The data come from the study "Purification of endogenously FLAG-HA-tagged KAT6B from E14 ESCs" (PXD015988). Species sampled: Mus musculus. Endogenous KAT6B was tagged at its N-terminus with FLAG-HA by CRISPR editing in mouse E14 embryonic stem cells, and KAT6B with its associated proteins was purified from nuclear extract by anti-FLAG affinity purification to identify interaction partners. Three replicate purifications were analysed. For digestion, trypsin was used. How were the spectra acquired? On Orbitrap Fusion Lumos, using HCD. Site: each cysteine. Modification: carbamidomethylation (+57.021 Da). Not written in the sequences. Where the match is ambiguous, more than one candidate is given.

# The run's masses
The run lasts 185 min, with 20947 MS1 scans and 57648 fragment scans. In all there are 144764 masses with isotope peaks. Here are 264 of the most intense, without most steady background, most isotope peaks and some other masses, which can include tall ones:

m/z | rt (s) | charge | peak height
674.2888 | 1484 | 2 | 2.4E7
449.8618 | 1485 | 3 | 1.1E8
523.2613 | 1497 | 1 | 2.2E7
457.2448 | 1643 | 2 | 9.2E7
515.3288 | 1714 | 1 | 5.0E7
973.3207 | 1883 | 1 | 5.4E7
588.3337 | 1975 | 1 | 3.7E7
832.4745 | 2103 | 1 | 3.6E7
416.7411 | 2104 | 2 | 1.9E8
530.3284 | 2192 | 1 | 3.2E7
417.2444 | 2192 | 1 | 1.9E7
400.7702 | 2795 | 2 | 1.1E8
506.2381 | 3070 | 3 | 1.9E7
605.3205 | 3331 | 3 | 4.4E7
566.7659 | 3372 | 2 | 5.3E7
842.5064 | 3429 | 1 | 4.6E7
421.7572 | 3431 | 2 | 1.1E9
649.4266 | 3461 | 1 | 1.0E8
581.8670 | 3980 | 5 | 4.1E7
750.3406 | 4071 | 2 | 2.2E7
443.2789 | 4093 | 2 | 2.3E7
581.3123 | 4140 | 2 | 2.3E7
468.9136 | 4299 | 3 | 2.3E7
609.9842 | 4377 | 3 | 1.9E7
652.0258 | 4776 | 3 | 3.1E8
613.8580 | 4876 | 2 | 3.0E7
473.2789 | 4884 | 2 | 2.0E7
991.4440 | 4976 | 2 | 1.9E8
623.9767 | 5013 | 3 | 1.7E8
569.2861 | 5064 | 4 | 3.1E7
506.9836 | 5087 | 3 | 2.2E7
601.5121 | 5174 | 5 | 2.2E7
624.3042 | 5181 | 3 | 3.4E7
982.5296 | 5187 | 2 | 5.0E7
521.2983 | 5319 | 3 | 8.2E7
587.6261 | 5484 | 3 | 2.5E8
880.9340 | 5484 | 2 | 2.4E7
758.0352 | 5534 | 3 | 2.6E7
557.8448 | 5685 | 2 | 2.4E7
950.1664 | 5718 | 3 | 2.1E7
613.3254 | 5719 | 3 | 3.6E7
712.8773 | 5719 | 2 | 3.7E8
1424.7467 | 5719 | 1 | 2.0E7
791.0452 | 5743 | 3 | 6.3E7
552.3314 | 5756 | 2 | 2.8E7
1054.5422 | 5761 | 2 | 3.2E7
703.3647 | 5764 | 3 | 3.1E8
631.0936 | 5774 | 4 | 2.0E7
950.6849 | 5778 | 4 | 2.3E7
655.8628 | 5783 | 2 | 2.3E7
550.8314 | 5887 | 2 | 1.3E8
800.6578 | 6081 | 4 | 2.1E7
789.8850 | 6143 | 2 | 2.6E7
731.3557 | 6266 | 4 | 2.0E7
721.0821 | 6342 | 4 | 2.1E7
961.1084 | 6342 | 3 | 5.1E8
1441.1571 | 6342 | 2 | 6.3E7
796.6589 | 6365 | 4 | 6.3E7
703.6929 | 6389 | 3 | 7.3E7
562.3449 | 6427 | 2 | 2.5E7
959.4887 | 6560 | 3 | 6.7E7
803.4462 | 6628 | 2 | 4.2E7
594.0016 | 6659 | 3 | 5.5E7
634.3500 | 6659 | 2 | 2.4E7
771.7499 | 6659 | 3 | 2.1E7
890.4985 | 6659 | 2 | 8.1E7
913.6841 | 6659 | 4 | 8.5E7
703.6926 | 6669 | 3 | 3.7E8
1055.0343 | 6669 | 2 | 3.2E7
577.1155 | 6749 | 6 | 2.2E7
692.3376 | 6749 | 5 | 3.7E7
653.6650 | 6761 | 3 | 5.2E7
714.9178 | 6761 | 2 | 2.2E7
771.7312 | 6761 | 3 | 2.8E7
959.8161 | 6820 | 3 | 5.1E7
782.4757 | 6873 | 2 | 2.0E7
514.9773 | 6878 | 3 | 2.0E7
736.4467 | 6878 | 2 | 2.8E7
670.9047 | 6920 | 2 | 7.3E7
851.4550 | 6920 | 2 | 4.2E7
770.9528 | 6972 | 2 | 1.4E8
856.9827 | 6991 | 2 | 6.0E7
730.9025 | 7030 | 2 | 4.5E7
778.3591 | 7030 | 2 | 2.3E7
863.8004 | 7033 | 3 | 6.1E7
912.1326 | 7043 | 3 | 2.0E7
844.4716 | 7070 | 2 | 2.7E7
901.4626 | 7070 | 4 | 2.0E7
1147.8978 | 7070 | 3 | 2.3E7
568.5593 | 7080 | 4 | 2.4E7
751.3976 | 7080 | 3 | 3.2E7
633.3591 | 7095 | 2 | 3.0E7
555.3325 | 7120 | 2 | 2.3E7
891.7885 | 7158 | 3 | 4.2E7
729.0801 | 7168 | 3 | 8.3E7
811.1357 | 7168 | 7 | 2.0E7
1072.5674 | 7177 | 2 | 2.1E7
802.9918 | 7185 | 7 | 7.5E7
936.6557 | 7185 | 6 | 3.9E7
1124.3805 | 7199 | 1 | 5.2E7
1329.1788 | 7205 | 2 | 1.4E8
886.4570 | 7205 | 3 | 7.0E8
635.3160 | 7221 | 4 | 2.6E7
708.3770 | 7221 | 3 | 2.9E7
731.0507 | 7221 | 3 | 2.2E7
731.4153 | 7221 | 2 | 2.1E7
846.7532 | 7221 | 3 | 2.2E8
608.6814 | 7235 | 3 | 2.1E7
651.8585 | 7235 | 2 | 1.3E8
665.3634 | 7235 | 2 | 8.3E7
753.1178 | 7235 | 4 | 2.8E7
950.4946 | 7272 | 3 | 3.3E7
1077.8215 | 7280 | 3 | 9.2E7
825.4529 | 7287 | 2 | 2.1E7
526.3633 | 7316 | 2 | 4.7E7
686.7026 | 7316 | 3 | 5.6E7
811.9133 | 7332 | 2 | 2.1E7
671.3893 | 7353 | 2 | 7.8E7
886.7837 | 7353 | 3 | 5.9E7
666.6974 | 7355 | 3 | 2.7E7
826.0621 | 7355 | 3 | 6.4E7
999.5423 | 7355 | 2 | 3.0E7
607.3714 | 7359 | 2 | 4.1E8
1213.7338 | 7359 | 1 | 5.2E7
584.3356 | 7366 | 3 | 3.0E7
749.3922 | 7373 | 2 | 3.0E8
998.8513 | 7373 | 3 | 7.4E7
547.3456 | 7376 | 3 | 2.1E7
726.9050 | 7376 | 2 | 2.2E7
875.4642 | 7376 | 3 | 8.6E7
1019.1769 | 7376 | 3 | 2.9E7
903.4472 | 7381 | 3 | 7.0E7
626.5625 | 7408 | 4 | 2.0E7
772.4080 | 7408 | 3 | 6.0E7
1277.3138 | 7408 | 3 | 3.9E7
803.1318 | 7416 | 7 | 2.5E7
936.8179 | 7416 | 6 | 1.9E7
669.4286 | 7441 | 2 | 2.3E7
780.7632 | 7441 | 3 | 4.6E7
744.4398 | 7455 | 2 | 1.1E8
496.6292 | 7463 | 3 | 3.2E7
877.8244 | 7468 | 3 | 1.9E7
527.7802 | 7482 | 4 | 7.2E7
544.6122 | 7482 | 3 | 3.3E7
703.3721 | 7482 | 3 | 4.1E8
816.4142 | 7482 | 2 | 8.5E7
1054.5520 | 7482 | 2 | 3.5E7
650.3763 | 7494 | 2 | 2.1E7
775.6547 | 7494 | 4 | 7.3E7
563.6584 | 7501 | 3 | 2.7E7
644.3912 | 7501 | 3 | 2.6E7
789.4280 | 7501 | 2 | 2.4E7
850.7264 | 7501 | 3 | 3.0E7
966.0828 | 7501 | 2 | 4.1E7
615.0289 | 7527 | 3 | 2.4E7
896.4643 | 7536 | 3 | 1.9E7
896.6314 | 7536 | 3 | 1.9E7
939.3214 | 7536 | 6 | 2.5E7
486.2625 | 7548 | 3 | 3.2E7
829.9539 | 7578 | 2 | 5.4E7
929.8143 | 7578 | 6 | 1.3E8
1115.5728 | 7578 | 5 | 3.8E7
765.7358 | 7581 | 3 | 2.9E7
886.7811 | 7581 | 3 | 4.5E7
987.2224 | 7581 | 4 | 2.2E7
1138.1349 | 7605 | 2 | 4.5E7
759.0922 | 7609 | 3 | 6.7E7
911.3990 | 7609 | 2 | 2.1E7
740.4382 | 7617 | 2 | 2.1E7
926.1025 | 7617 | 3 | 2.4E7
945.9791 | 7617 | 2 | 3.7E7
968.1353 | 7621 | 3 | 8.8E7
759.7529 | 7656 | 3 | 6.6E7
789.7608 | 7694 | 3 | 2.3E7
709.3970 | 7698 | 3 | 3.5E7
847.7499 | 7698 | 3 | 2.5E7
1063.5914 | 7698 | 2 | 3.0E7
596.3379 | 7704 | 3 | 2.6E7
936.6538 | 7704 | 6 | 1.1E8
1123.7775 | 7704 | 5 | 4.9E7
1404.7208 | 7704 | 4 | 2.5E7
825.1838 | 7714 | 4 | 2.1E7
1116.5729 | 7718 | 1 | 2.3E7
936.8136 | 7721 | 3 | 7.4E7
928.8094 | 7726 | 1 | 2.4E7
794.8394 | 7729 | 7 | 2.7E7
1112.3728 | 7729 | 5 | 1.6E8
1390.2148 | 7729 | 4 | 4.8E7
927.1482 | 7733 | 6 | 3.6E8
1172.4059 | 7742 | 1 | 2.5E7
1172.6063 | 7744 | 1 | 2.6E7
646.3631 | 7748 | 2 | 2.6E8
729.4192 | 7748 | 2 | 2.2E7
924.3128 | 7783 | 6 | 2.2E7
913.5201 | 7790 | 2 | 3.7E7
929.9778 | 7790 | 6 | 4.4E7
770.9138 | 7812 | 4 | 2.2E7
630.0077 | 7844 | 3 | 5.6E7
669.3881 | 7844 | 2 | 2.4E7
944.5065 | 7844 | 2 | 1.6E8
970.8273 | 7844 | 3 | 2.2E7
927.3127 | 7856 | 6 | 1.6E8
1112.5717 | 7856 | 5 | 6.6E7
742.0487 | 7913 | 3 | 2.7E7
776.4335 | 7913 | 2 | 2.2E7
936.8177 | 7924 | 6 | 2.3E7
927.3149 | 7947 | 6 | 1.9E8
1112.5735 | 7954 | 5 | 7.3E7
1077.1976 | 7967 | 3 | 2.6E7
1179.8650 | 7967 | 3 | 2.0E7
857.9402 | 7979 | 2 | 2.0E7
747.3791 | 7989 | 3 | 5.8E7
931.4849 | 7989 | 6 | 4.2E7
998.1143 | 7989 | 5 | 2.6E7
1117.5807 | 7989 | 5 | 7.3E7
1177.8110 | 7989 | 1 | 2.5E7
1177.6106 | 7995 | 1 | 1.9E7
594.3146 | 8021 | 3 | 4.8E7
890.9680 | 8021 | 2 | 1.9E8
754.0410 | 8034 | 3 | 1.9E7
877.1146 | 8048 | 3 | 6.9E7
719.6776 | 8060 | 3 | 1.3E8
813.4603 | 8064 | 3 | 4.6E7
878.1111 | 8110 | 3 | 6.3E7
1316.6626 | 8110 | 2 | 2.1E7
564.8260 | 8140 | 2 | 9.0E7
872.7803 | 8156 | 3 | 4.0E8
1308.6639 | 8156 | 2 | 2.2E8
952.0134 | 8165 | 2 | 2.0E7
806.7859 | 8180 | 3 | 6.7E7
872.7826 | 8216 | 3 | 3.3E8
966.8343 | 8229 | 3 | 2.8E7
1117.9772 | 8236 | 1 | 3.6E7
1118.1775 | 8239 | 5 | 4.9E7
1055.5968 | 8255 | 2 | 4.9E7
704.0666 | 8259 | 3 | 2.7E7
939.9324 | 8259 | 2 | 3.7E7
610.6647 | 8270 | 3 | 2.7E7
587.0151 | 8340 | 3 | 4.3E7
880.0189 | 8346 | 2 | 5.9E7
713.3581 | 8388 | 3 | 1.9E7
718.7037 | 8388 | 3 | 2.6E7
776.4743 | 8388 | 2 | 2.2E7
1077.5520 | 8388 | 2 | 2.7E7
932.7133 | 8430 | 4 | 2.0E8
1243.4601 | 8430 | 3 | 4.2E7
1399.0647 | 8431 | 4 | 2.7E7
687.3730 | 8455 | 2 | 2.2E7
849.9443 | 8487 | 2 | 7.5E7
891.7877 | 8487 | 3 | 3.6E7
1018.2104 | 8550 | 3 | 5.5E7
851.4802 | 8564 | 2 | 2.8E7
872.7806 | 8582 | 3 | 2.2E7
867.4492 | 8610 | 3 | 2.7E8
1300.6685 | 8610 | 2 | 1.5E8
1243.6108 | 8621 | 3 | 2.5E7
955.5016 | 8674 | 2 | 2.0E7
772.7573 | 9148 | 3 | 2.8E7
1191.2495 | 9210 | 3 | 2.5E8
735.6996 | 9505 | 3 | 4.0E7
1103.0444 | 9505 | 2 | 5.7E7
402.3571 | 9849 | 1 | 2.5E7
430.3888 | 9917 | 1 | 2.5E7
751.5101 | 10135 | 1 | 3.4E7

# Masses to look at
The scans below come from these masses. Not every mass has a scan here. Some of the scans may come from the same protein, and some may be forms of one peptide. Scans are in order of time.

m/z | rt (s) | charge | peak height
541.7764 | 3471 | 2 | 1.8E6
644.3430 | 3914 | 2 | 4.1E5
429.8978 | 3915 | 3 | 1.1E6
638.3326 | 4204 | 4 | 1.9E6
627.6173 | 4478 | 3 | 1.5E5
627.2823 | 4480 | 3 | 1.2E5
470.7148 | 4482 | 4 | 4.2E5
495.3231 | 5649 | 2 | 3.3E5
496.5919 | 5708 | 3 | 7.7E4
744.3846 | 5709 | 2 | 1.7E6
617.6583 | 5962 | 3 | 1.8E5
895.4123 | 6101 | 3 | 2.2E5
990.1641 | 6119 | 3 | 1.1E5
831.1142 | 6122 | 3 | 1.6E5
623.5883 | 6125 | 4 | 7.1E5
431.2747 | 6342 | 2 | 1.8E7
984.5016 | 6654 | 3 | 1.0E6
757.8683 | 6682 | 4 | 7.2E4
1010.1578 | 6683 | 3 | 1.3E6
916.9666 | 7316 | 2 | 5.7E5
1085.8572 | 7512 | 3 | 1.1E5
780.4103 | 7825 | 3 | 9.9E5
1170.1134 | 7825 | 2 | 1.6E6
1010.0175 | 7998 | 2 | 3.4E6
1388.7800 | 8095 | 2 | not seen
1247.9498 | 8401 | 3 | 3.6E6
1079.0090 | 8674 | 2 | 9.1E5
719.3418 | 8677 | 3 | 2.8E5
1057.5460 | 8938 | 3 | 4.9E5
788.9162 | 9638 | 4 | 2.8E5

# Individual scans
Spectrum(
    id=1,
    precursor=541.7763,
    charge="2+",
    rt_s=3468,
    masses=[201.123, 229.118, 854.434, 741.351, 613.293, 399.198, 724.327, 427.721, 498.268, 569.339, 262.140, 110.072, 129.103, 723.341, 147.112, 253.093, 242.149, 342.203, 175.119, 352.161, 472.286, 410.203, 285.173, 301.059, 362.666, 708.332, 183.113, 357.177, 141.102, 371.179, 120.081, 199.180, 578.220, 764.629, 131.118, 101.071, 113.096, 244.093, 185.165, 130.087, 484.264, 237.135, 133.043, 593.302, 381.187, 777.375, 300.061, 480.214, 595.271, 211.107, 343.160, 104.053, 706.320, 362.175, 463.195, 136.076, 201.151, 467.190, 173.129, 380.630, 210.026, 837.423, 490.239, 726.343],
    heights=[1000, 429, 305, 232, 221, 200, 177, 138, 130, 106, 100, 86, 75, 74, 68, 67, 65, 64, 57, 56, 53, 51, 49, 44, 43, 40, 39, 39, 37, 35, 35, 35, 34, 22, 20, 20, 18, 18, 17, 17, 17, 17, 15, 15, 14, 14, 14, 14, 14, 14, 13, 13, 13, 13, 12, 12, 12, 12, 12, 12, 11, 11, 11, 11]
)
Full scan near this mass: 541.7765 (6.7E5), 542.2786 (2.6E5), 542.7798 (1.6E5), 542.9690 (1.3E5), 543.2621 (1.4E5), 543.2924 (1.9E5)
Annotated peaks:
147.112  y1 +K
262.140  y2 +D
399.198  y3 +H
498.268  y4 +V
613.293  y5 +D
741.351  y6 +Q
371.179  y6++
854.434  y7 +L
427.721  y7++
484.264  y8++ +L
229.118  b2 +DL
342.203  b3 +L
129.103  y1-H2O
130.087  y1-NH3
381.187  y3-H2O
723.341  y6-H2O
724.327  y6-NH3
362.175  y6-H2O++
362.666  y6-NH3++
211.107  b2-H2O
201.123  a2
237.135  internal-VH
242.149  internal-LQ
244.093  internal-QD
253.093  internal-HD
343.160  internal-QDV
352.161  internal-DVH
357.177  internal-LQD
467.190  internal-DVHD
101.071  Q immonium
110.072  H immonium
Best candidate: DLLQDVHDK (prob. 99%)
Source protein: MKIAA0225 protein (Nup205, Q6ZQG1)

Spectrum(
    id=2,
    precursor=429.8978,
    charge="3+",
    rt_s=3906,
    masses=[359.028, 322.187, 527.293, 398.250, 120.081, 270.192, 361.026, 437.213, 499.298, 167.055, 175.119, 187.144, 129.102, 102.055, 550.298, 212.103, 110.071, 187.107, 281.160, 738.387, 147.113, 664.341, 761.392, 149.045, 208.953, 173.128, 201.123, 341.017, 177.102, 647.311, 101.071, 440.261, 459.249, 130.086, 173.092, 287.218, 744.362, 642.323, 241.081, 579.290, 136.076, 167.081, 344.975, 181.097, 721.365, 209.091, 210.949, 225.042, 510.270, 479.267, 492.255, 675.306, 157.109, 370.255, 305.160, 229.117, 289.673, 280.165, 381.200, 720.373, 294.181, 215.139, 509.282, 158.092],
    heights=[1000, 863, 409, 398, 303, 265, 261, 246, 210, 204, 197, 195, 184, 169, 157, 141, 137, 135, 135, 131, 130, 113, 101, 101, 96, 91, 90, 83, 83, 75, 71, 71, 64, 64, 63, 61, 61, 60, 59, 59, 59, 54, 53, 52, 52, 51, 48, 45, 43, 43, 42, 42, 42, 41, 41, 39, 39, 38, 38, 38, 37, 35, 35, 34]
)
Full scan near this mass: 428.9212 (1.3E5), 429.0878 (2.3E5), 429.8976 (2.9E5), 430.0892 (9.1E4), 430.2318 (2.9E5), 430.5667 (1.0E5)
Annotated peaks:
175.119  y1 +R
322.187  y2 +F
437.213  y3 +D
550.298  y4 +L
664.341  y5 +N
761.392  y6 +P
381.200  y6++
270.192  b2 +RL
398.250  b3 +Q
527.293  b4 +E
738.387  b6 +PN
157.109  y1-H2O
158.092  y1-NH3
305.160  y2-NH3
647.311  y5-NH3
744.362  y6-NH3
509.282  b4-H2O
510.270  b4-NH3
720.373  b6-H2O
721.365  b6-NH3
370.255  a3
499.298  a4
201.123  internal-LD-CO
212.103  internal-PN
229.117  internal-LD
101.071  Q immonium
102.055  E immonium
120.081  F immonium
Best candidate: RLQEPNLDFR (prob. 99%)
Source protein: MKIAA0225 protein (Nup205, Q6ZQG1)

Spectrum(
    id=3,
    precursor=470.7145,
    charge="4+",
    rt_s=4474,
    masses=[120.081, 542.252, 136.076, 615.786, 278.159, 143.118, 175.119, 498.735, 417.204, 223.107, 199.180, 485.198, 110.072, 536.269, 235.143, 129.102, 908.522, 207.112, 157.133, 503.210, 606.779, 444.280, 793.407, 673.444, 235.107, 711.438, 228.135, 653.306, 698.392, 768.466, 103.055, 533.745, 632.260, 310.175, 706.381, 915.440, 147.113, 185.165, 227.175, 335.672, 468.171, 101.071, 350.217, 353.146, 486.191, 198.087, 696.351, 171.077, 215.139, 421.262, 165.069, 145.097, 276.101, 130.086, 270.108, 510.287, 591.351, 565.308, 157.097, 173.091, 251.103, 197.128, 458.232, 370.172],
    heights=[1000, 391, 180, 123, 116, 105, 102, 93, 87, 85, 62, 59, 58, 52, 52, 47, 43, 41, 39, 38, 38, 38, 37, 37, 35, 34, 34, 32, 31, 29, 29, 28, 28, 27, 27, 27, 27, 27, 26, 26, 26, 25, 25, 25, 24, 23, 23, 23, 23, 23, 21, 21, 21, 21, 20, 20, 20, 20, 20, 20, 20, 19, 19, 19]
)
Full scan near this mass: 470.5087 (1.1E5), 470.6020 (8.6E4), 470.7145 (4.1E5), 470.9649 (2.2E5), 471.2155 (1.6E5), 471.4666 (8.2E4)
Annotated peaks:
175.119  y1 +R
278.159  y4++ +SHR
335.672  y5++ +D
417.204  y6++ +Y
498.735  y7++ +Y
542.252  y8++ +S
615.786  y9++ +F
503.210  b5
653.306  y5-NH3
606.779  y9-H2O++
198.087  b2-H2O
270.108  b3-NH3
370.172  b4-H2O
485.198  b5-H2O
101.071  a1
145.097  internal-AT-CO
173.091  internal-AT
207.112  internal-FS-CO
223.107  internal-SY-CO
235.107  internal-FS
251.103  internal-SY
110.072  H immonium
120.081  F immonium
136.076  Y immonium
Best candidate: QSATDFFSYYDSHRR (prob. 99%)
Source protein: MKIAA0225 protein (Nup205, Q6ZQG1)

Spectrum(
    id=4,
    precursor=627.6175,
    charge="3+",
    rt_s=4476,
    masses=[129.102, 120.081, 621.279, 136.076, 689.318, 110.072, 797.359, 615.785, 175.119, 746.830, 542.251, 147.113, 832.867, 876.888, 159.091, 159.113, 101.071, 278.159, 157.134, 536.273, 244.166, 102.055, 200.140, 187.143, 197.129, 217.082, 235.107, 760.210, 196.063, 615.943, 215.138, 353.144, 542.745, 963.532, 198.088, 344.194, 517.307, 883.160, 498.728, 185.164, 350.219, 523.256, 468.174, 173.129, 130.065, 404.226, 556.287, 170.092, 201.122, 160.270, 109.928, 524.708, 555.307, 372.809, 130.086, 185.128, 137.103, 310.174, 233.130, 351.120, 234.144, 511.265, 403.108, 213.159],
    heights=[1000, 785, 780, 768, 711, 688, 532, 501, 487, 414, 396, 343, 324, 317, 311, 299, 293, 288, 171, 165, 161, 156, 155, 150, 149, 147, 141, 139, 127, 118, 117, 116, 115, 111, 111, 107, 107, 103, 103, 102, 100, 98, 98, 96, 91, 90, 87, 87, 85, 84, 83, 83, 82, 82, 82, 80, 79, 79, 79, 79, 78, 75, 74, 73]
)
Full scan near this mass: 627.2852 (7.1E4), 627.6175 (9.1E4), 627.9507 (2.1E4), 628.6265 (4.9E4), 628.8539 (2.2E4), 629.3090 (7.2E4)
Annotated peaks:
175.119  y1 +R
555.307  y4 +SHR
278.159  y4++
498.728  y7++ +YYD
542.251  y8++ +S
615.785  y9++ +F
689.318  y10++ +F
746.830  y11++ +D
832.867  y13++ +AT
198.088  b2-H2O
101.071  a1
621.279  p-H2O+++
217.082  internal-TD
235.107  internal-FS
110.072  H immonium
120.081  F immonium
136.076  Y immonium
Best candidate: QSATDFFSYYDSHRR isolated at M+1 (prob. 98%)
Source protein: MKIAA0225 protein (Nup205, Q6ZQG1)

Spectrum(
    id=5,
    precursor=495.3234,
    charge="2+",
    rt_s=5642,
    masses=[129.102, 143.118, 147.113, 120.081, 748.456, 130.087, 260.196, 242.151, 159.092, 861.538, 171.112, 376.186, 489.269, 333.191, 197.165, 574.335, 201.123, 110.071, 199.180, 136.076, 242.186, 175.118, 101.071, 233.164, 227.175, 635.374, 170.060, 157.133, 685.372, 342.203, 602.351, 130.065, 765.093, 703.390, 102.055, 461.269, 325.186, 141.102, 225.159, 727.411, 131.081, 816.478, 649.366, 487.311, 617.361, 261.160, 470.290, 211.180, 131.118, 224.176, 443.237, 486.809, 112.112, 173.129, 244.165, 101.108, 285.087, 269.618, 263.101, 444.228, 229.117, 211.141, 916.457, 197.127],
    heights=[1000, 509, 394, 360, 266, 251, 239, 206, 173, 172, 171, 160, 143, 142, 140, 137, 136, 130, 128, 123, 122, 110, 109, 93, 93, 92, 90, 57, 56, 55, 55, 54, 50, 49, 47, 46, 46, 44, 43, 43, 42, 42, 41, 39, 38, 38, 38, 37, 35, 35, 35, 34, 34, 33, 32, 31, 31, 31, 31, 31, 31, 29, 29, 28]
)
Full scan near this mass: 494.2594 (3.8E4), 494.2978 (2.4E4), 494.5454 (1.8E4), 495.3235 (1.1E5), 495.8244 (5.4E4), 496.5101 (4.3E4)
Annotated peaks:
147.113  y1 +K
260.196  y2 +L
635.374  y5 +DFI
748.456  y6 +L
861.538  y7 +L
242.186  b2 +KL
470.290  b4 +LD
617.361  b5 +F
129.102  y1-H2O
130.087  y1-NH3
224.176  b2-H2O
225.159  b2-NH3
101.108  a1
486.809  p-NH3++
342.203  internal-LLD
376.186  internal-LDF
489.269  internal-LLDF
120.081  F immonium
487.311  p-NH3++ 13C
Best candidate: KLLDFILK (prob. 95%) / KLLDFLIK (prob. 5%)
These differ only by I and L, which have the same mass.
Source protein: MKIAA0225 protein (Nup205, Q6ZQG1)

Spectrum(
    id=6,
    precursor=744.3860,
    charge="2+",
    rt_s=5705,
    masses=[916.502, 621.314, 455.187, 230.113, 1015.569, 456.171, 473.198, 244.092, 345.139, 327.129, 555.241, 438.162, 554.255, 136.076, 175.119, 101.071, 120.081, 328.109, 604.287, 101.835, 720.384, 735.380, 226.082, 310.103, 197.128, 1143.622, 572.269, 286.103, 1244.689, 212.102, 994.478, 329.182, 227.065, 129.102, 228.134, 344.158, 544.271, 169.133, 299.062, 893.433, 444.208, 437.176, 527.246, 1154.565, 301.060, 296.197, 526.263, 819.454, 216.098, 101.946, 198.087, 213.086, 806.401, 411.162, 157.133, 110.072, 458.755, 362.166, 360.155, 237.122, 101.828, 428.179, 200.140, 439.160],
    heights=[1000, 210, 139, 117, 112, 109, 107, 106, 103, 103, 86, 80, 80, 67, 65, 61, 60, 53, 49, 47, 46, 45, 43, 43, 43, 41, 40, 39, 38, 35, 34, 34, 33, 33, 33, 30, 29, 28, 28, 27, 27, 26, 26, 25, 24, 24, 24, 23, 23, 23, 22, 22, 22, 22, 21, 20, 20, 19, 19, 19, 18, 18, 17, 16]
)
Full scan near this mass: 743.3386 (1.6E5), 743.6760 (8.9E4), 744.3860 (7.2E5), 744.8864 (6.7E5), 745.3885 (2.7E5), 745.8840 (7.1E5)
Annotated peaks:
175.119  y1 +R
621.314  y4 +PYW
720.384  y5 +V
819.454  y6 +V
916.502  y7 +P
458.755  y7++
1015.569  y8 +V
1143.622  y9 +Q
1244.689  y10 +T
244.092  b2 +QD
345.139  b3 +T
473.198  b4 +Q
572.269  b5 +V
604.287  y4-NH3
226.082  b2-H2O
227.065  b2-NH3
327.129  b3-H2O
328.109  b3-NH3
455.187  b4-H2O
456.171  b4-NH3
554.255  b5-H2O
555.241  b5-NH3
101.071  a1
216.098  a2
544.271  a5
735.380  p-H2O++
169.133  internal-VP-CO
197.128  internal-VP
200.140  internal-QV-CO
212.102  internal-TQ-H2O
228.134  internal-QV
230.113  internal-TQ
296.197  internal-VPV
329.182  internal-TQV
444.208  internal-DTQV
136.076  Y immonium
Best candidate: QDTQVPVVPYWR (prob. 99%)
Source protein: MKIAA0225 protein (Nup205, Q6ZQG1)

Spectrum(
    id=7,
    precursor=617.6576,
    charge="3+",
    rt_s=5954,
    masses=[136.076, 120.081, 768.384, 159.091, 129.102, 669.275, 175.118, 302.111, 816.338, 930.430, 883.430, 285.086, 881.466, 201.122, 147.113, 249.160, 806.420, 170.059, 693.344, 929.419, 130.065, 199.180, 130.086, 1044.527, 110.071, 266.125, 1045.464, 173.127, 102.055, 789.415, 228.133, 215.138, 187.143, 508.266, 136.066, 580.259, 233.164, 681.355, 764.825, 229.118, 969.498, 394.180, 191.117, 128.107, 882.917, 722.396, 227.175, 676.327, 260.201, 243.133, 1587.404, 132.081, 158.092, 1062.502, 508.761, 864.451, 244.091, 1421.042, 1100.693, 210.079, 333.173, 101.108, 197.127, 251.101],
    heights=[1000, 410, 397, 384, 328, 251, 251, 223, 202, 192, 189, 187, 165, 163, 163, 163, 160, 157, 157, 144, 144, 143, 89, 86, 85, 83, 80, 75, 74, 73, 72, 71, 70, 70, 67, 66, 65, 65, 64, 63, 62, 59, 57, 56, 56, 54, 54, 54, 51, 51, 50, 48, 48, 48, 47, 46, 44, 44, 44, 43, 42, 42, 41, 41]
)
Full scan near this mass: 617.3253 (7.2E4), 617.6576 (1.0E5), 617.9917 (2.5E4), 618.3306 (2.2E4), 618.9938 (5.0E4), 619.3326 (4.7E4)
Annotated peaks:
147.113  y1 +K
260.201  y2 +L
681.355  y6
768.384  y7 +S
881.466  y8 +L
1044.527  y9 +Y
266.125  b2 +QH
394.180  b3 +Q
580.259  b4 +W
693.344  b5 +L
806.420  b6 +L
969.498  b7 +Y
129.102  y1-H2O
130.086  y1-NH3
864.451  y8-NH3
676.327  b5-NH3
789.415  b6-NH3
173.127  internal-LS-CO
199.180  internal-LL-CO
201.122  internal-LS
227.175  internal-LL
101.108  K immonium
110.071  H immonium
136.076  Y immonium
159.091  W immonium
Best candidate: QHQWLLYLSNSGYLK isolated at M+1 (prob. 99%)
Source protein: MKIAA0225 protein (Nup205, Q6ZQG1)

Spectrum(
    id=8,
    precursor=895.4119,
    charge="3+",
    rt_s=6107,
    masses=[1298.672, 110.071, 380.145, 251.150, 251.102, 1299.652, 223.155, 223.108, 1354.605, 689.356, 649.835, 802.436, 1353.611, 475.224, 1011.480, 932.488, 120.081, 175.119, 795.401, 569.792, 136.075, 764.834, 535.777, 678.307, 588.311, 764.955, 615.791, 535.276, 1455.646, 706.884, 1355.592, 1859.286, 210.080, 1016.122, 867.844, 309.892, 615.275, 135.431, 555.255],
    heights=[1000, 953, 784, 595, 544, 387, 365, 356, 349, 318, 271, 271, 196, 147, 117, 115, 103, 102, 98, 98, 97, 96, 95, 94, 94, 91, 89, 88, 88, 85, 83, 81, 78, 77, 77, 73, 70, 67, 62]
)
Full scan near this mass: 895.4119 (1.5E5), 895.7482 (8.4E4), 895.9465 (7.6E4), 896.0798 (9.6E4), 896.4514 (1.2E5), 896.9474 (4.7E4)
Annotated peaks:
175.119  y1 +R
795.401  y7
1353.611  y12
251.150  b2 +HL
932.488  b7
535.276  b8++ +H
223.155  a2
110.071  H immonium
120.081  F immonium
136.075  Y immonium
535.777  b8++ 13C
1354.605  y12 13C
Best candidate: HLEYYLLHCTPMDSQDSLFASR isolated at M+1 (prob. 70%) / HLEYYLLHCTPMDSQ[Deamidated]DSLFASR (prob. 15%)
The 1 Da shift has two readings: isotope or deamidation.
Source protein: MKIAA0225 protein (Nup205, Q6ZQG1)

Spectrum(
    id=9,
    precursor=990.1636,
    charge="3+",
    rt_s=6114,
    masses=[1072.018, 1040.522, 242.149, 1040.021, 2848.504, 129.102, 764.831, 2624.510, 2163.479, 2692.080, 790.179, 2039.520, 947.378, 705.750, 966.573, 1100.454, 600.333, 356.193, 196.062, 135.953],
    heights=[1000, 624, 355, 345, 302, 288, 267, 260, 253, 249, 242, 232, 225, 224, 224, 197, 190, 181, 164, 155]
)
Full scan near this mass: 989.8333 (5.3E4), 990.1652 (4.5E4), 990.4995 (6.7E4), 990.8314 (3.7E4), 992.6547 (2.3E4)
Annotated peaks:
600.333  y6
1072.018  y19++
242.149  b2 +LQ
356.193  b3 +N
129.102  y1-H2O
1040.021  y19-CH4SO++
1040.522  y19-CH4SO++ 13C
Best candidate: LQNVEQLPPDEIKELCQSVM[Oxidation]PAGIDK isolated at M+1 (prob. 60%)
Source protein: MKIAA0225 protein (Nup205, Q6ZQG1), if the peptide is right

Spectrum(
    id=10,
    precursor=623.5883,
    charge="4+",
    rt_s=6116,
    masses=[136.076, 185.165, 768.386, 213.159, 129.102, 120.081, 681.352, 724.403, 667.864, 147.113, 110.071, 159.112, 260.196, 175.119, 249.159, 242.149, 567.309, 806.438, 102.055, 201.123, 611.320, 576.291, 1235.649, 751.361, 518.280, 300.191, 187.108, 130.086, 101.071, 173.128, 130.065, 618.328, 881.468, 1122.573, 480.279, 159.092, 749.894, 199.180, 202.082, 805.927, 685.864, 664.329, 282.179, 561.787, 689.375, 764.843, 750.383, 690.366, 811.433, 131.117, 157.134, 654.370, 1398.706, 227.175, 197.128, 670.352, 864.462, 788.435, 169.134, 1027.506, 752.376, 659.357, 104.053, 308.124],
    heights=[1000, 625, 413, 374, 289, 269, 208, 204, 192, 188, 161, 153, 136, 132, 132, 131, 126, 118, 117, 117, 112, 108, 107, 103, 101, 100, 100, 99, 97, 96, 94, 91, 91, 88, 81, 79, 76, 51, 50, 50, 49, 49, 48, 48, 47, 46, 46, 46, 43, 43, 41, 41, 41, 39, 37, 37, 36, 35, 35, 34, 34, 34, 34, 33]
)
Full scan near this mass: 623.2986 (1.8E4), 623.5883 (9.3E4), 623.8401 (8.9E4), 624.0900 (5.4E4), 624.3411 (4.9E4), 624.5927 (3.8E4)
Annotated peaks:
147.113  y1 +K
260.196  y2 +L
480.279  y4 +GY
567.309  y5 +S
681.352  y6 +N
768.386  y7 +S
881.468  y8 +L
213.159  b2 +IV
300.191  b3 +S
518.280  b9++
611.320  b10++ +W
667.864  b11++ +L
724.403  b12++ +L
805.927  b13++ +Y
690.366  b18+++
129.102  y1-H2O
130.086  y1-NH3
664.329  y6-NH3
750.383  y7-H2O
751.361  y7-NH3
1027.506  y9-NH3
282.179  b3-H2O
659.357  b11-NH3++
185.165  a2
159.112  internal-VS-CO
173.128  internal-LS-CO
187.108  internal-VS
199.180  internal-LL-CO
201.123  internal-LS
202.082  internal-SN
227.175  internal-LL
308.124  internal-SGY
101.071  Q immonium
110.071  H immonium
136.076  Y immonium
159.092  W immonium
Best candidate: IVSVDKQHQWLLYLSNSGYLK (prob. 99%)
Source protein: MKIAA0225 protein (Nup205, Q6ZQG1)

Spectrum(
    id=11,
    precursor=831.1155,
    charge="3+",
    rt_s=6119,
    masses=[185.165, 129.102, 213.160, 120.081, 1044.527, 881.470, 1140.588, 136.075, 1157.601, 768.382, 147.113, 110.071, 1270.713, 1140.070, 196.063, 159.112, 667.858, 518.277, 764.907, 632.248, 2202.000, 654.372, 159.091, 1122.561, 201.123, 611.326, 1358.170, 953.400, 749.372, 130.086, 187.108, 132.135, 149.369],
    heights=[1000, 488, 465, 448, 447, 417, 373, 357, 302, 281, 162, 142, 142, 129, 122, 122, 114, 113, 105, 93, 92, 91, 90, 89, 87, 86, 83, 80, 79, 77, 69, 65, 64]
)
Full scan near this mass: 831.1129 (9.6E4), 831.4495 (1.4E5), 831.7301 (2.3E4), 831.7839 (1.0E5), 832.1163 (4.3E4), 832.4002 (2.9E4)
The same neutral mass as scan 10, in a different charge state and at about the same time. The peaks in common include that scan's b2, b9++, b10++, b11++, y1, y7 and y8.
Annotated peaks:
147.113  y1 +K
768.382  y7
881.470  y8 +L
1044.527  y9 +Y
1157.601  y10 +L
1270.713  y11 +L
1140.070  y19++
213.160  b2 +IV
518.277  b9++
611.326  b10++ +W
667.858  b11++ +L
129.102  y1-H2O
130.086  y1-NH3
1140.588  y10-NH3
185.165  a2
159.112  internal-VS-CO
187.108  internal-VS
201.123  internal-LS
110.071  H immonium
136.075  Y immonium
159.091  W immonium
Best candidate: IVSVDKQHQWLLYLSNSGYLK (prob. 90%)
Source protein: MKIAA0225 protein (Nup205, Q6ZQG1)

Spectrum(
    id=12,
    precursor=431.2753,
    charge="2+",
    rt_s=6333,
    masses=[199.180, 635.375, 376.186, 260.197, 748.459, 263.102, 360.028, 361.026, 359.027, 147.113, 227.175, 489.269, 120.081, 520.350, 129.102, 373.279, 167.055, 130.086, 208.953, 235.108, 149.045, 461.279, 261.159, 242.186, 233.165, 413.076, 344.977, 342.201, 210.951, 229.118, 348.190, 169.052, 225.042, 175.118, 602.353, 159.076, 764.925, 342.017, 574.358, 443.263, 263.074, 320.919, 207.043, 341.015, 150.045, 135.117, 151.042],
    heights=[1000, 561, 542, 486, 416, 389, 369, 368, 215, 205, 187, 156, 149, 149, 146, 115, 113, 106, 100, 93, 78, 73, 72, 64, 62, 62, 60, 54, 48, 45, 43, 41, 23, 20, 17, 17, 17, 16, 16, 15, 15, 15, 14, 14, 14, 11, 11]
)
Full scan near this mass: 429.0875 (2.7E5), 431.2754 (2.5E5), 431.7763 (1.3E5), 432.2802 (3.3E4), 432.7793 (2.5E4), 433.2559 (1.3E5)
Relative to scan 5, the neutral mass is about 128.10 Da lighter. Recurring here: that scan's y1, y2, y5 and y6. Shifted by that mass: that scan's b4 to 342.201 (b3 here), b5 to 489.269 (b4 here).
Annotated peaks:
147.113  y1 +K
260.197  y2 +L
373.279  y3 +I
520.350  y4 +F
635.375  y5 +D
748.459  y6 +L
227.175  b2 +LL
342.201  b3 +D
489.269  b4 +F
602.353  b5 +I
129.102  y1-H2O
130.086  y1-NH3
242.186  y2-H2O
199.180  a2
461.279  a4
574.358  a5
229.118  internal-LD
233.165  internal-FI-CO
235.108  internal-DF-CO
261.159  internal-FI
263.102  internal-DF
376.186  internal-LDF
120.081  F immonium
Best candidate: LLDFILK (prob. 85%) / LLDFLIK (prob. 5%) / IIDFIIK (prob. 5%)
These differ only by I and L, which have the same mass.
Source protein: MKIAA0225 protein (Nup205, Q6ZQG1)

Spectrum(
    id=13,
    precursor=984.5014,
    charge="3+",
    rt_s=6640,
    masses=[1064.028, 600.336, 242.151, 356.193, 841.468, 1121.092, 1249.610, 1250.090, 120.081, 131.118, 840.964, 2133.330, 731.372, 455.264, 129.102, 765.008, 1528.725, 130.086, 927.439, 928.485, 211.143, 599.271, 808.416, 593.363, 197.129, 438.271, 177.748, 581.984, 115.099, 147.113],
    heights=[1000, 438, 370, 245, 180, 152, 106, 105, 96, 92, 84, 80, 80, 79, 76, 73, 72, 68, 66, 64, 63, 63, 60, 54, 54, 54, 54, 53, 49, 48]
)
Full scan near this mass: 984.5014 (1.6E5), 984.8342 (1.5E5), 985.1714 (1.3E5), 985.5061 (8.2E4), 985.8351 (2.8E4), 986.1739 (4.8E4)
Annotated peaks:
147.113  y1 +K
600.336  y6
731.372  y7 +M
1064.028  y19++
242.151  b2 +LQ
356.193  b3 +N
455.264  b4 +V
129.102  y1-H2O
130.086  y1-NH3
808.416  b7-NH3
211.143  internal-LP
Best candidate: LQNVEQLPPDEIKELCQSVMPAGIDK (prob. 90%)
Source protein: MKIAA0225 protein (Nup205, Q6ZQG1)

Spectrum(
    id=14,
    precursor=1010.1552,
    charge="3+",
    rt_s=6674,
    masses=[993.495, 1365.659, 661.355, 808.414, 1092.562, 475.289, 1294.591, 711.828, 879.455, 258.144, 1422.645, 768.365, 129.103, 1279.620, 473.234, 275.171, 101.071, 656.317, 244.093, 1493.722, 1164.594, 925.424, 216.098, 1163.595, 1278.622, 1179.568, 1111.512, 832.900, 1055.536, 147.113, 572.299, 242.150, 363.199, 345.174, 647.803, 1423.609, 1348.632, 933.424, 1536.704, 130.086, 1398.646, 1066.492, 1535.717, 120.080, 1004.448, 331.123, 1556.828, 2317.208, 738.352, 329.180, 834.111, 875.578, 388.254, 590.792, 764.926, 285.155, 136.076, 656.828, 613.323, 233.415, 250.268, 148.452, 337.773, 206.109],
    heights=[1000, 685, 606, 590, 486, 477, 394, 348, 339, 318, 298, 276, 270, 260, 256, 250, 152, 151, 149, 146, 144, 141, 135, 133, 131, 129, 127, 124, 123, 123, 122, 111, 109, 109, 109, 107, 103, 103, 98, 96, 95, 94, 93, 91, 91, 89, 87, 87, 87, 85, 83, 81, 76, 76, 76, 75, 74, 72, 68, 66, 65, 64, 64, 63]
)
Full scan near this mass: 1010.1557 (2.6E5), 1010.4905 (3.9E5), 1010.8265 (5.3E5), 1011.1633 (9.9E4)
Annotated peaks:
147.113  y1 +K
275.171  y2 +Q
388.254  y3 +L
475.289  y4 +S
661.355  y6 +GE
808.414  y7 +F
879.455  y8 +A
993.495  y9 +N
1092.562  y10 +V
1163.595  y11 +A
1278.622  y12 +D
1365.659  y13 +S
1493.722  y14 +Q
258.144  b3 +SGL
345.174  b4 +S
473.234  b5 +Q
572.299  b6 +V
1066.492  b10
1179.568  b11 +I
1294.591  b12 +D
647.803  b12++
1422.645  b13 +Q
711.828  b13++
1535.717  b14 +L
768.365  b14++
933.424  b17++ +QSD
129.103  y1-H2O
130.086  y1-NH3
1348.632  y13-NH3
738.352  y14-H2O++
216.098  internal-SQ
242.150  internal-QL
244.093  internal-DQ
285.155  internal-AVN
329.180  internal-LSQ
331.123  internal-QSD
101.071  Q immonium
120.080  F immonium
1164.594  y11 13C
Best candidate: SGLSQVNQHDIDQLQSDAVNAFGESLQK (prob. 99%)
Source protein: MKIAA0225 protein (Nup205, Q6ZQG1)

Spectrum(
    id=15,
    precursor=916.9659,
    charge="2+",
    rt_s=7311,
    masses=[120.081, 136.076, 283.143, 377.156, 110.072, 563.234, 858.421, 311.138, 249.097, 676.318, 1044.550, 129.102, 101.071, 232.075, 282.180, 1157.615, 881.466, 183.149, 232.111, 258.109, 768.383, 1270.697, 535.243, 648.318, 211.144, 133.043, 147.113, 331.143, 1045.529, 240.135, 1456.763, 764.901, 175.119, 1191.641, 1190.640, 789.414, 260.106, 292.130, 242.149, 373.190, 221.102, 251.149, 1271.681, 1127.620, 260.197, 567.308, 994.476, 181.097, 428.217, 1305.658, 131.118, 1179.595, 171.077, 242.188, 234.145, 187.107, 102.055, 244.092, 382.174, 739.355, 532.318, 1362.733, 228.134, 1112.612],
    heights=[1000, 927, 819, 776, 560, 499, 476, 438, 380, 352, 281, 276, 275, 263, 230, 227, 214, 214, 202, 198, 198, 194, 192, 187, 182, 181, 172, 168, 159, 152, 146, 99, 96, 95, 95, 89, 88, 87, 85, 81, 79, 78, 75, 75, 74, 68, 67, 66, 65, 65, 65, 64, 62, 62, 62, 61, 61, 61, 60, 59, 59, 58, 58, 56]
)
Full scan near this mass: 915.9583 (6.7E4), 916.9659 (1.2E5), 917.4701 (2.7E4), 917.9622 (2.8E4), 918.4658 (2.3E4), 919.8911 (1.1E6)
Against scan 10, this peptide measures about 658.41 Da lighter. The peaks in common include that scan's y1, y2, y5, y7 and y8.
Annotated peaks:
147.113  y1 +K
260.197  y2 +L
567.308  y5 +SGY
768.383  y7 +SN
881.466  y8 +L
1044.550  y9 +Y
1157.615  y10 +L
1270.697  y11 +L
1456.763  y12 +W
249.097  b2 +[Gln->pyro-Glu]-QH
377.156  b3 +Q
563.234  b4 +W
676.318  b5 +L
789.414  b6 +L
129.102  y1-H2O
242.188  y2-H2O
232.075  b2-NH3
221.102  a2
535.243  a4
101.071  Q immonium
110.072  H immonium
136.076  Y immonium
Best candidate: [Gln->pyro-Glu]-QHQWLLYLSNSGYLK (prob. 99%)
Source protein: MKIAA0225 protein (Nup205, Q6ZQG1)

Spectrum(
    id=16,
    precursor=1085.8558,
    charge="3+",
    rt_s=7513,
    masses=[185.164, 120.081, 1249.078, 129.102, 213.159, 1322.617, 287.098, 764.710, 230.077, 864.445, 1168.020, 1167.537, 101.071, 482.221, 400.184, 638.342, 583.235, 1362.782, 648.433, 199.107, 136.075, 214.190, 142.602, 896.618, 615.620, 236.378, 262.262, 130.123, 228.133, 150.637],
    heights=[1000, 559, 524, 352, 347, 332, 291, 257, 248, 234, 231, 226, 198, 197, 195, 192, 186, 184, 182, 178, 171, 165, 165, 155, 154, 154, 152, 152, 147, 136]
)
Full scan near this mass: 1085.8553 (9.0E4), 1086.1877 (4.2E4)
Annotated peaks:
638.342  y5
864.445  y7 +PE
1167.537  y18++
1249.078  y19++ +Y
1322.617  y20++ +F
213.159  b2 +VI
129.102  y1-H2O
482.221  b5-NH3
185.164  a2
228.133  internal-IN
230.077  internal-ND
287.098  internal-NDG
400.184  internal-INDG
101.071  Q immonium
120.081  F immonium
136.075  Y immonium
Best candidate: VINDGLFYYEQ[Deamidated]DLWTEKFEPEYSQIK (prob. 35%) / VINDGLFYYEQDLWTEKFEPEYSQIK isolated at M+1 (prob. 20%)
The 1 Da shift has two readings: isotope or deamidation.
Source protein: La-related protein 1 (Larp1, Q6ZQ58), if the peptide is right

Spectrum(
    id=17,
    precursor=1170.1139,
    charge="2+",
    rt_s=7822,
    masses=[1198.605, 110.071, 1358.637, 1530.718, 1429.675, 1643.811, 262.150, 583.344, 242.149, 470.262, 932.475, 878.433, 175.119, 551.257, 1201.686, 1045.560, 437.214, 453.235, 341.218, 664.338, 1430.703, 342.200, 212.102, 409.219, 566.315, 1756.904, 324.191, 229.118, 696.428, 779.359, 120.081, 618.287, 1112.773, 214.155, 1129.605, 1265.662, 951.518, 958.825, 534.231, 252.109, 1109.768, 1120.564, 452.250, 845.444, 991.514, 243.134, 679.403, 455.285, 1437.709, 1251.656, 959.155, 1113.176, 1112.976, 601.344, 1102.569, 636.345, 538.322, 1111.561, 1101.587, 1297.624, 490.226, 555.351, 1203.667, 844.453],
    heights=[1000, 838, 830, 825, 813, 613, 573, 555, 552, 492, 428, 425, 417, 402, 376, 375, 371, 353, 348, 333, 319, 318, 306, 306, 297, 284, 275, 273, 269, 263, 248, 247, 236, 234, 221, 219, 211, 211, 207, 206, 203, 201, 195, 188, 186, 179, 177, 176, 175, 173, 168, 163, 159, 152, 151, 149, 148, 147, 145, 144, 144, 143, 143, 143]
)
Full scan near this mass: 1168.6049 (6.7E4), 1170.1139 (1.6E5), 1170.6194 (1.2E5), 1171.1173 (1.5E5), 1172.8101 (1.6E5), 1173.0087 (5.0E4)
Annotated peaks:
175.119  y1 +R
490.226  y4 +AED
618.287  y5 +Q
844.453  y7 +LI
1198.605  y10 +PQE
1358.637  y11 +C
1429.675  y12 +A
1530.718  y13 +T
1643.811  y14 +L
1756.904  y15 +I
242.149  b2 +QL
341.218  b3 +V
470.262  b4 +E
583.344  b5 +I
696.428  b6 +I
324.191  b3-NH3
452.250  b4-H2O
453.235  b4-NH3
566.315  b5-NH3
679.403  b6-NH3
214.155  a2
555.351  a5
229.118  internal-VE
243.134  internal-EI
342.200  internal-LVE
455.285  internal-LVEI
Best candidate: QLVEIILTACPQELIQAEDR (prob. 99%)
Source protein: MKIAA0225 protein (Nup205, Q6ZQG1)

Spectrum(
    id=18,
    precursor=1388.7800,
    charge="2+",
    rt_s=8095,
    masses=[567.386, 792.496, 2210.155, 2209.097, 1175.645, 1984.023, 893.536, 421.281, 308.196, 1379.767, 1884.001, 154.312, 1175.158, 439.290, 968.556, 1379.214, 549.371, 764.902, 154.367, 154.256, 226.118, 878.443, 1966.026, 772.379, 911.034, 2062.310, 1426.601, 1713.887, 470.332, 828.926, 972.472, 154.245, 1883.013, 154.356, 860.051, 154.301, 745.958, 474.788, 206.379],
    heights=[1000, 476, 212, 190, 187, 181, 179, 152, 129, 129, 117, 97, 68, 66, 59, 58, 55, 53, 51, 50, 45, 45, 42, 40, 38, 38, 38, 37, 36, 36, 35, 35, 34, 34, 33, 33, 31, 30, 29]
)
Annotated peaks:
470.332  y4
567.386  y5 +P
792.496  y7 +PQ
893.536  y8 +T
1175.158  y21++
828.926  b15++
1883.013  b17 +LL
1966.026  b18-H2O
1379.767  p-NH3++
226.118  internal-PQ
308.196  internal-PPL
421.281  internal-PPLL
1884.001  b17 13C
Best candidate: VLVDSLVDDDRTLQSLLTPQPPLLK isolated at M+1 (prob. 85%)
Source protein: MKIAA0225 protein (Nup205, Q6ZQG1)

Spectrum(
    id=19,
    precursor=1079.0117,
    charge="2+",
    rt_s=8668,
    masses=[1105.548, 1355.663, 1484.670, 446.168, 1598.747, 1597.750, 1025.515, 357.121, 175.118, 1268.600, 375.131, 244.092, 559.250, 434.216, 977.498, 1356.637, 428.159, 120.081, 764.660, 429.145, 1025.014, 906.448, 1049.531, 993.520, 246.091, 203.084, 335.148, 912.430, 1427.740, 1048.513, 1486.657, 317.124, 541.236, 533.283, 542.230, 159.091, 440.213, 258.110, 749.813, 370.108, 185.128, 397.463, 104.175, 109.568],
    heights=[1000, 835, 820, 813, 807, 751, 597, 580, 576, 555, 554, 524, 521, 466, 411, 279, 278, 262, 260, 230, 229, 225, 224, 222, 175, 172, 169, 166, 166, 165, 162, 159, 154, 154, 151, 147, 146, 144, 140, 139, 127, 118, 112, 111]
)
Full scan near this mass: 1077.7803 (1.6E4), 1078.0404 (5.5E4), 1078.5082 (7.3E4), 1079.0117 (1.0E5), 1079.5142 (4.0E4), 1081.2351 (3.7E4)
Annotated peaks:
175.118  y1 +R
335.148  y2 +C
434.216  y3 +V
533.283  y4 +V
906.448  y7 +LME
977.498  y8 +A
1048.513  y9 +A
1105.548  y10 +G
1268.600  y11 +Y
1484.670  y13 +ES
1597.750  y14 +I
244.092  b2 +EN
375.131  b3 +M
446.168  b4 +A
559.250  b5 +I
357.121  b3-H2O
428.159  b4-H2O
429.145  b4-NH3
541.236  b5-H2O
542.230  b5-NH3
185.128  internal-AI
203.084  internal-MA
246.091  internal-NM
317.124  internal-NMA
1598.747  y14 13C
Best candidate: ENMAIIESYGAALMEVVCR isolated at M+1 (prob. 99%)
Source protein: MKIAA0225 protein (Nup205, Q6ZQG1)

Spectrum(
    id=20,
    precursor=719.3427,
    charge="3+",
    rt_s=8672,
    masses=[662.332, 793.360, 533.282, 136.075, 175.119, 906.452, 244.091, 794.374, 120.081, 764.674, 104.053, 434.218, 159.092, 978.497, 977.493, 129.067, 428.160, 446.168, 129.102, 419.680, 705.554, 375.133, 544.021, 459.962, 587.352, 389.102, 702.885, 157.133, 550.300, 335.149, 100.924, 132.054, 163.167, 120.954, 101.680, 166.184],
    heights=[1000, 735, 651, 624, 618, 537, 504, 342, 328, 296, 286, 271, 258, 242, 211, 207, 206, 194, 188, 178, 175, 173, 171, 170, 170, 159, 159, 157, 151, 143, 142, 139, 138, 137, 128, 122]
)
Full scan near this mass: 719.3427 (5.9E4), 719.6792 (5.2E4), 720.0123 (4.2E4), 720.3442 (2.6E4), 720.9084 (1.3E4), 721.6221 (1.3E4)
Annotated peaks:
175.119  y1 +R
335.149  y2 +C
434.218  y3 +V
533.282  y4 +V
662.332  y5 +E
793.360  y6 +M
906.452  y7 +L
977.493  y8 +A
244.091  b2 +EN
375.133  b3 +M
446.168  b4 +A
428.160  b4-H2O
129.067  internal-GA
104.053  M immonium
136.075  Y immonium
978.497  y8 13C
Best candidate: ENMAIIESYGAALMEVVCR (prob. 99%)
Source protein: MKIAA0225 protein (Nup205, Q6ZQG1)

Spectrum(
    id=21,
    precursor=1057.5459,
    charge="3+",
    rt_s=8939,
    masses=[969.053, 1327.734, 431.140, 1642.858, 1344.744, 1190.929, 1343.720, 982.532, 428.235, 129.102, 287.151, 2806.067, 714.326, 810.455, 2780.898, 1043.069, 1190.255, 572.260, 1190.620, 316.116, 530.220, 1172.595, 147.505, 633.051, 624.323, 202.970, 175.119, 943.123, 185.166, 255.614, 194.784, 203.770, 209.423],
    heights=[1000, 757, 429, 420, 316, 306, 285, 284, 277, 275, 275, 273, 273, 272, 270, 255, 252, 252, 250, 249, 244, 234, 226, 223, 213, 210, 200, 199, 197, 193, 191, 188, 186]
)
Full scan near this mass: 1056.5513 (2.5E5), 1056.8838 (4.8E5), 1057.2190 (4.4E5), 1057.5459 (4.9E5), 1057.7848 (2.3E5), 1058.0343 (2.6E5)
Annotated peaks:
175.119  y1 +R
810.455  y7
982.532  y9 +TA
1343.720  y12 +FTL
969.053  y19++
572.260  b5
714.326  b7 +AA
185.166  a2
431.140  internal-DDEA
Best candidate: VLDDEAAQ[Deamidated]ELM[Oxidation]PVVAGAVFTLTAHLSQAVR isolated at M+2 (prob. 35%) / VLDDEAAQELM[Oxidation]PVVAGAVFTLTAHLSQAVR isolated at M+3 (prob. 25%)
The 1 Da shift has two readings: isotope or deamidation.
Source protein: MKIAA0225 protein (Nup205, Q6ZQG1), if the peptide is right

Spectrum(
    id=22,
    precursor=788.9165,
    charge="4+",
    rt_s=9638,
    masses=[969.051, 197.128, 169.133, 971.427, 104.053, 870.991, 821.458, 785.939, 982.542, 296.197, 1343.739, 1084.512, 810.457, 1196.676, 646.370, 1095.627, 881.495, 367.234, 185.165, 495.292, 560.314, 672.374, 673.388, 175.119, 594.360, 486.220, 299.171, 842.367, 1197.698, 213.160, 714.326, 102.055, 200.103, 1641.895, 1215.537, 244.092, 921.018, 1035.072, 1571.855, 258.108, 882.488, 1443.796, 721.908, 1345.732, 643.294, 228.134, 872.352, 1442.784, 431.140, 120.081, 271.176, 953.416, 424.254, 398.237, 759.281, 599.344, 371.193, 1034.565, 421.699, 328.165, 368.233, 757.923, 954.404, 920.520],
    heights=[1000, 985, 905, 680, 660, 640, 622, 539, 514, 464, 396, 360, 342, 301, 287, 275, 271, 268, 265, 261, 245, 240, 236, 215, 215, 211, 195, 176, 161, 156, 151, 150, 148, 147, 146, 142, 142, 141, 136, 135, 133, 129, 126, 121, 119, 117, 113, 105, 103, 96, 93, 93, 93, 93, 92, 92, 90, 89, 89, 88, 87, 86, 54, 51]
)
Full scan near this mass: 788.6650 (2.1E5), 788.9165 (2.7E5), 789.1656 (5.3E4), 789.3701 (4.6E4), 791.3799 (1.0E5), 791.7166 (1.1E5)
Annotated peaks:
175.119  y1 +R
560.314  y5
810.457  y7 +HL
881.495  y8 +A
982.542  y9 +T
1095.627  y10 +L
1196.676  y11 +T
1343.739  y12 +F
672.374  y12++
721.908  y13++ +V
785.939  y15++ +GA
1641.895  y16 +A
821.458  y16++
870.991  y17++ +V
920.520  y18++ +V
969.051  y19++ +P
646.370  y19+++
1034.565  y20++ +M
213.160  b2 +VL
643.294  b6
714.326  b7 +A
971.427  b9 +QE
1084.512  b10 +L
953.416  b9-H2O
954.404  b9-NH3
185.165  a2
169.133  internal-PV-CO
197.128  internal-PV
200.103  internal-AQ
228.134  internal-VAG
258.108  internal-QE
296.197  internal-PVV
299.171  internal-QAV
367.234  internal-PVVA
371.193  internal-QEL
424.254  internal-PVVAG
431.140  internal-DDEA
495.292  internal-PVVAGA
102.055  E immonium
104.053  M immonium
120.081  F immonium
921.018  y18++ 13C
1035.072  y20++ 13C
Best candidate: VLDDEAAQELMPVVAGAVFTLTAHLSQAVR isolated at M+1 (prob. 99%)
Source protein: MKIAA0225 protein (Nup205, Q6ZQG1)

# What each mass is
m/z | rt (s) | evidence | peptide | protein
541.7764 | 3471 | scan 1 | DLLQDVHDK | Nup205
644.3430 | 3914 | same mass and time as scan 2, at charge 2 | RLQEPNLDFR | Nup205
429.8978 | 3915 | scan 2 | RLQEPNLDFR | Nup205
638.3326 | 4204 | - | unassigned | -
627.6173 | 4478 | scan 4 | QSATDFFSYYDSHRR isolated at M+1 | Nup205
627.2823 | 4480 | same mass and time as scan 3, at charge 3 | QSATDFFSYYDSHRR | Nup205
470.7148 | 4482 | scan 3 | QSATDFFSYYDSHRR | Nup205
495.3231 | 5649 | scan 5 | KLLDFILK | Nup205
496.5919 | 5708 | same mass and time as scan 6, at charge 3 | QDTQVPVVPYWR | Nup205
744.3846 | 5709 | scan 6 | QDTQVPVVPYWR | Nup205
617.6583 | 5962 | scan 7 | QHQWLLYLSNSGYLK isolated at M+1 | Nup205
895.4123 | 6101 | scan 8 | HLEYYLLHCTPMDSQDSLFASR isolated at M+1 (uncertain) | Nup205
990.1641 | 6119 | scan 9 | LQNVEQLPPDEIKELCQSVM[Oxidation]PAGIDK isolated at M+1 (uncertain) | Nup205, if the peptide is right
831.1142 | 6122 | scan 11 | IVSVDKQHQWLLYLSNSGYLK | Nup205
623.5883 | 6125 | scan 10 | IVSVDKQHQWLLYLSNSGYLK | Nup205
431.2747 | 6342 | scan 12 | LLDFILK | Nup205
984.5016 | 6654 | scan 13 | LQNVEQLPPDEIKELCQSVMPAGIDK | Nup205
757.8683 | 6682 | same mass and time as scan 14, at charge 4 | SGLSQVNQHDIDQLQSDAVNAFGESLQK | Nup205
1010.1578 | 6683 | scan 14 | SGLSQVNQHDIDQLQSDAVNAFGESLQK | Nup205
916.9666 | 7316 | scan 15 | [Gln->pyro-Glu]-QHQWLLYLSNSGYLK | Nup205
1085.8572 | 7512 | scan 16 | VINDGLFYYEQ[Deamidated]DLWTEKFEPEYSQIK (only a guess) | Larp1, if the peptide is right
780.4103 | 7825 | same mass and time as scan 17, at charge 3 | QLVEIILTACPQELIQAEDR | Nup205
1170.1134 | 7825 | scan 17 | QLVEIILTACPQELIQAEDR | Nup205
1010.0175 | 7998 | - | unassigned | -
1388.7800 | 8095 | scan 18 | VLVDSLVDDDRTLQSLLTPQPPLLK isolated at M+1 | Nup205
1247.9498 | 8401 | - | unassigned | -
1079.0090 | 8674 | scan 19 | ENMAIIESYGAALMEVVCR isolated at M+1 | Nup205
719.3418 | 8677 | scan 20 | ENMAIIESYGAALMEVVCR | Nup205
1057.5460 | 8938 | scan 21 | VLDDEAAQ[Deamidated]ELM[Oxidation]PVVAGAVFTLTAHLSQAVR isolated at M+2 (only a guess) | Nup205, if the peptide is right
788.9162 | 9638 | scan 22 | VLDDEAAQELMPVVAGAVFTLTAHLSQAVR isolated at M+1 | Nup205

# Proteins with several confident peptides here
- Scans 1, 2, 3, 4, 5, 6, 7, 8, 10, 11, 12, 13, 14, 15, 17, 18, 19, 20 and 22: 15 peptides of MKIAA0225 protein (Nup205, Q6ZQG1). These scans cover residues 1347-1366, 1372-1410, 1461-1468, 1524-1542, 1562-1607, 1857-1868, 1881-1895, 1900-1925, 1967-1988 and 1995-2032 of its 2067 residues. Scans 9 and 21 may belong here too.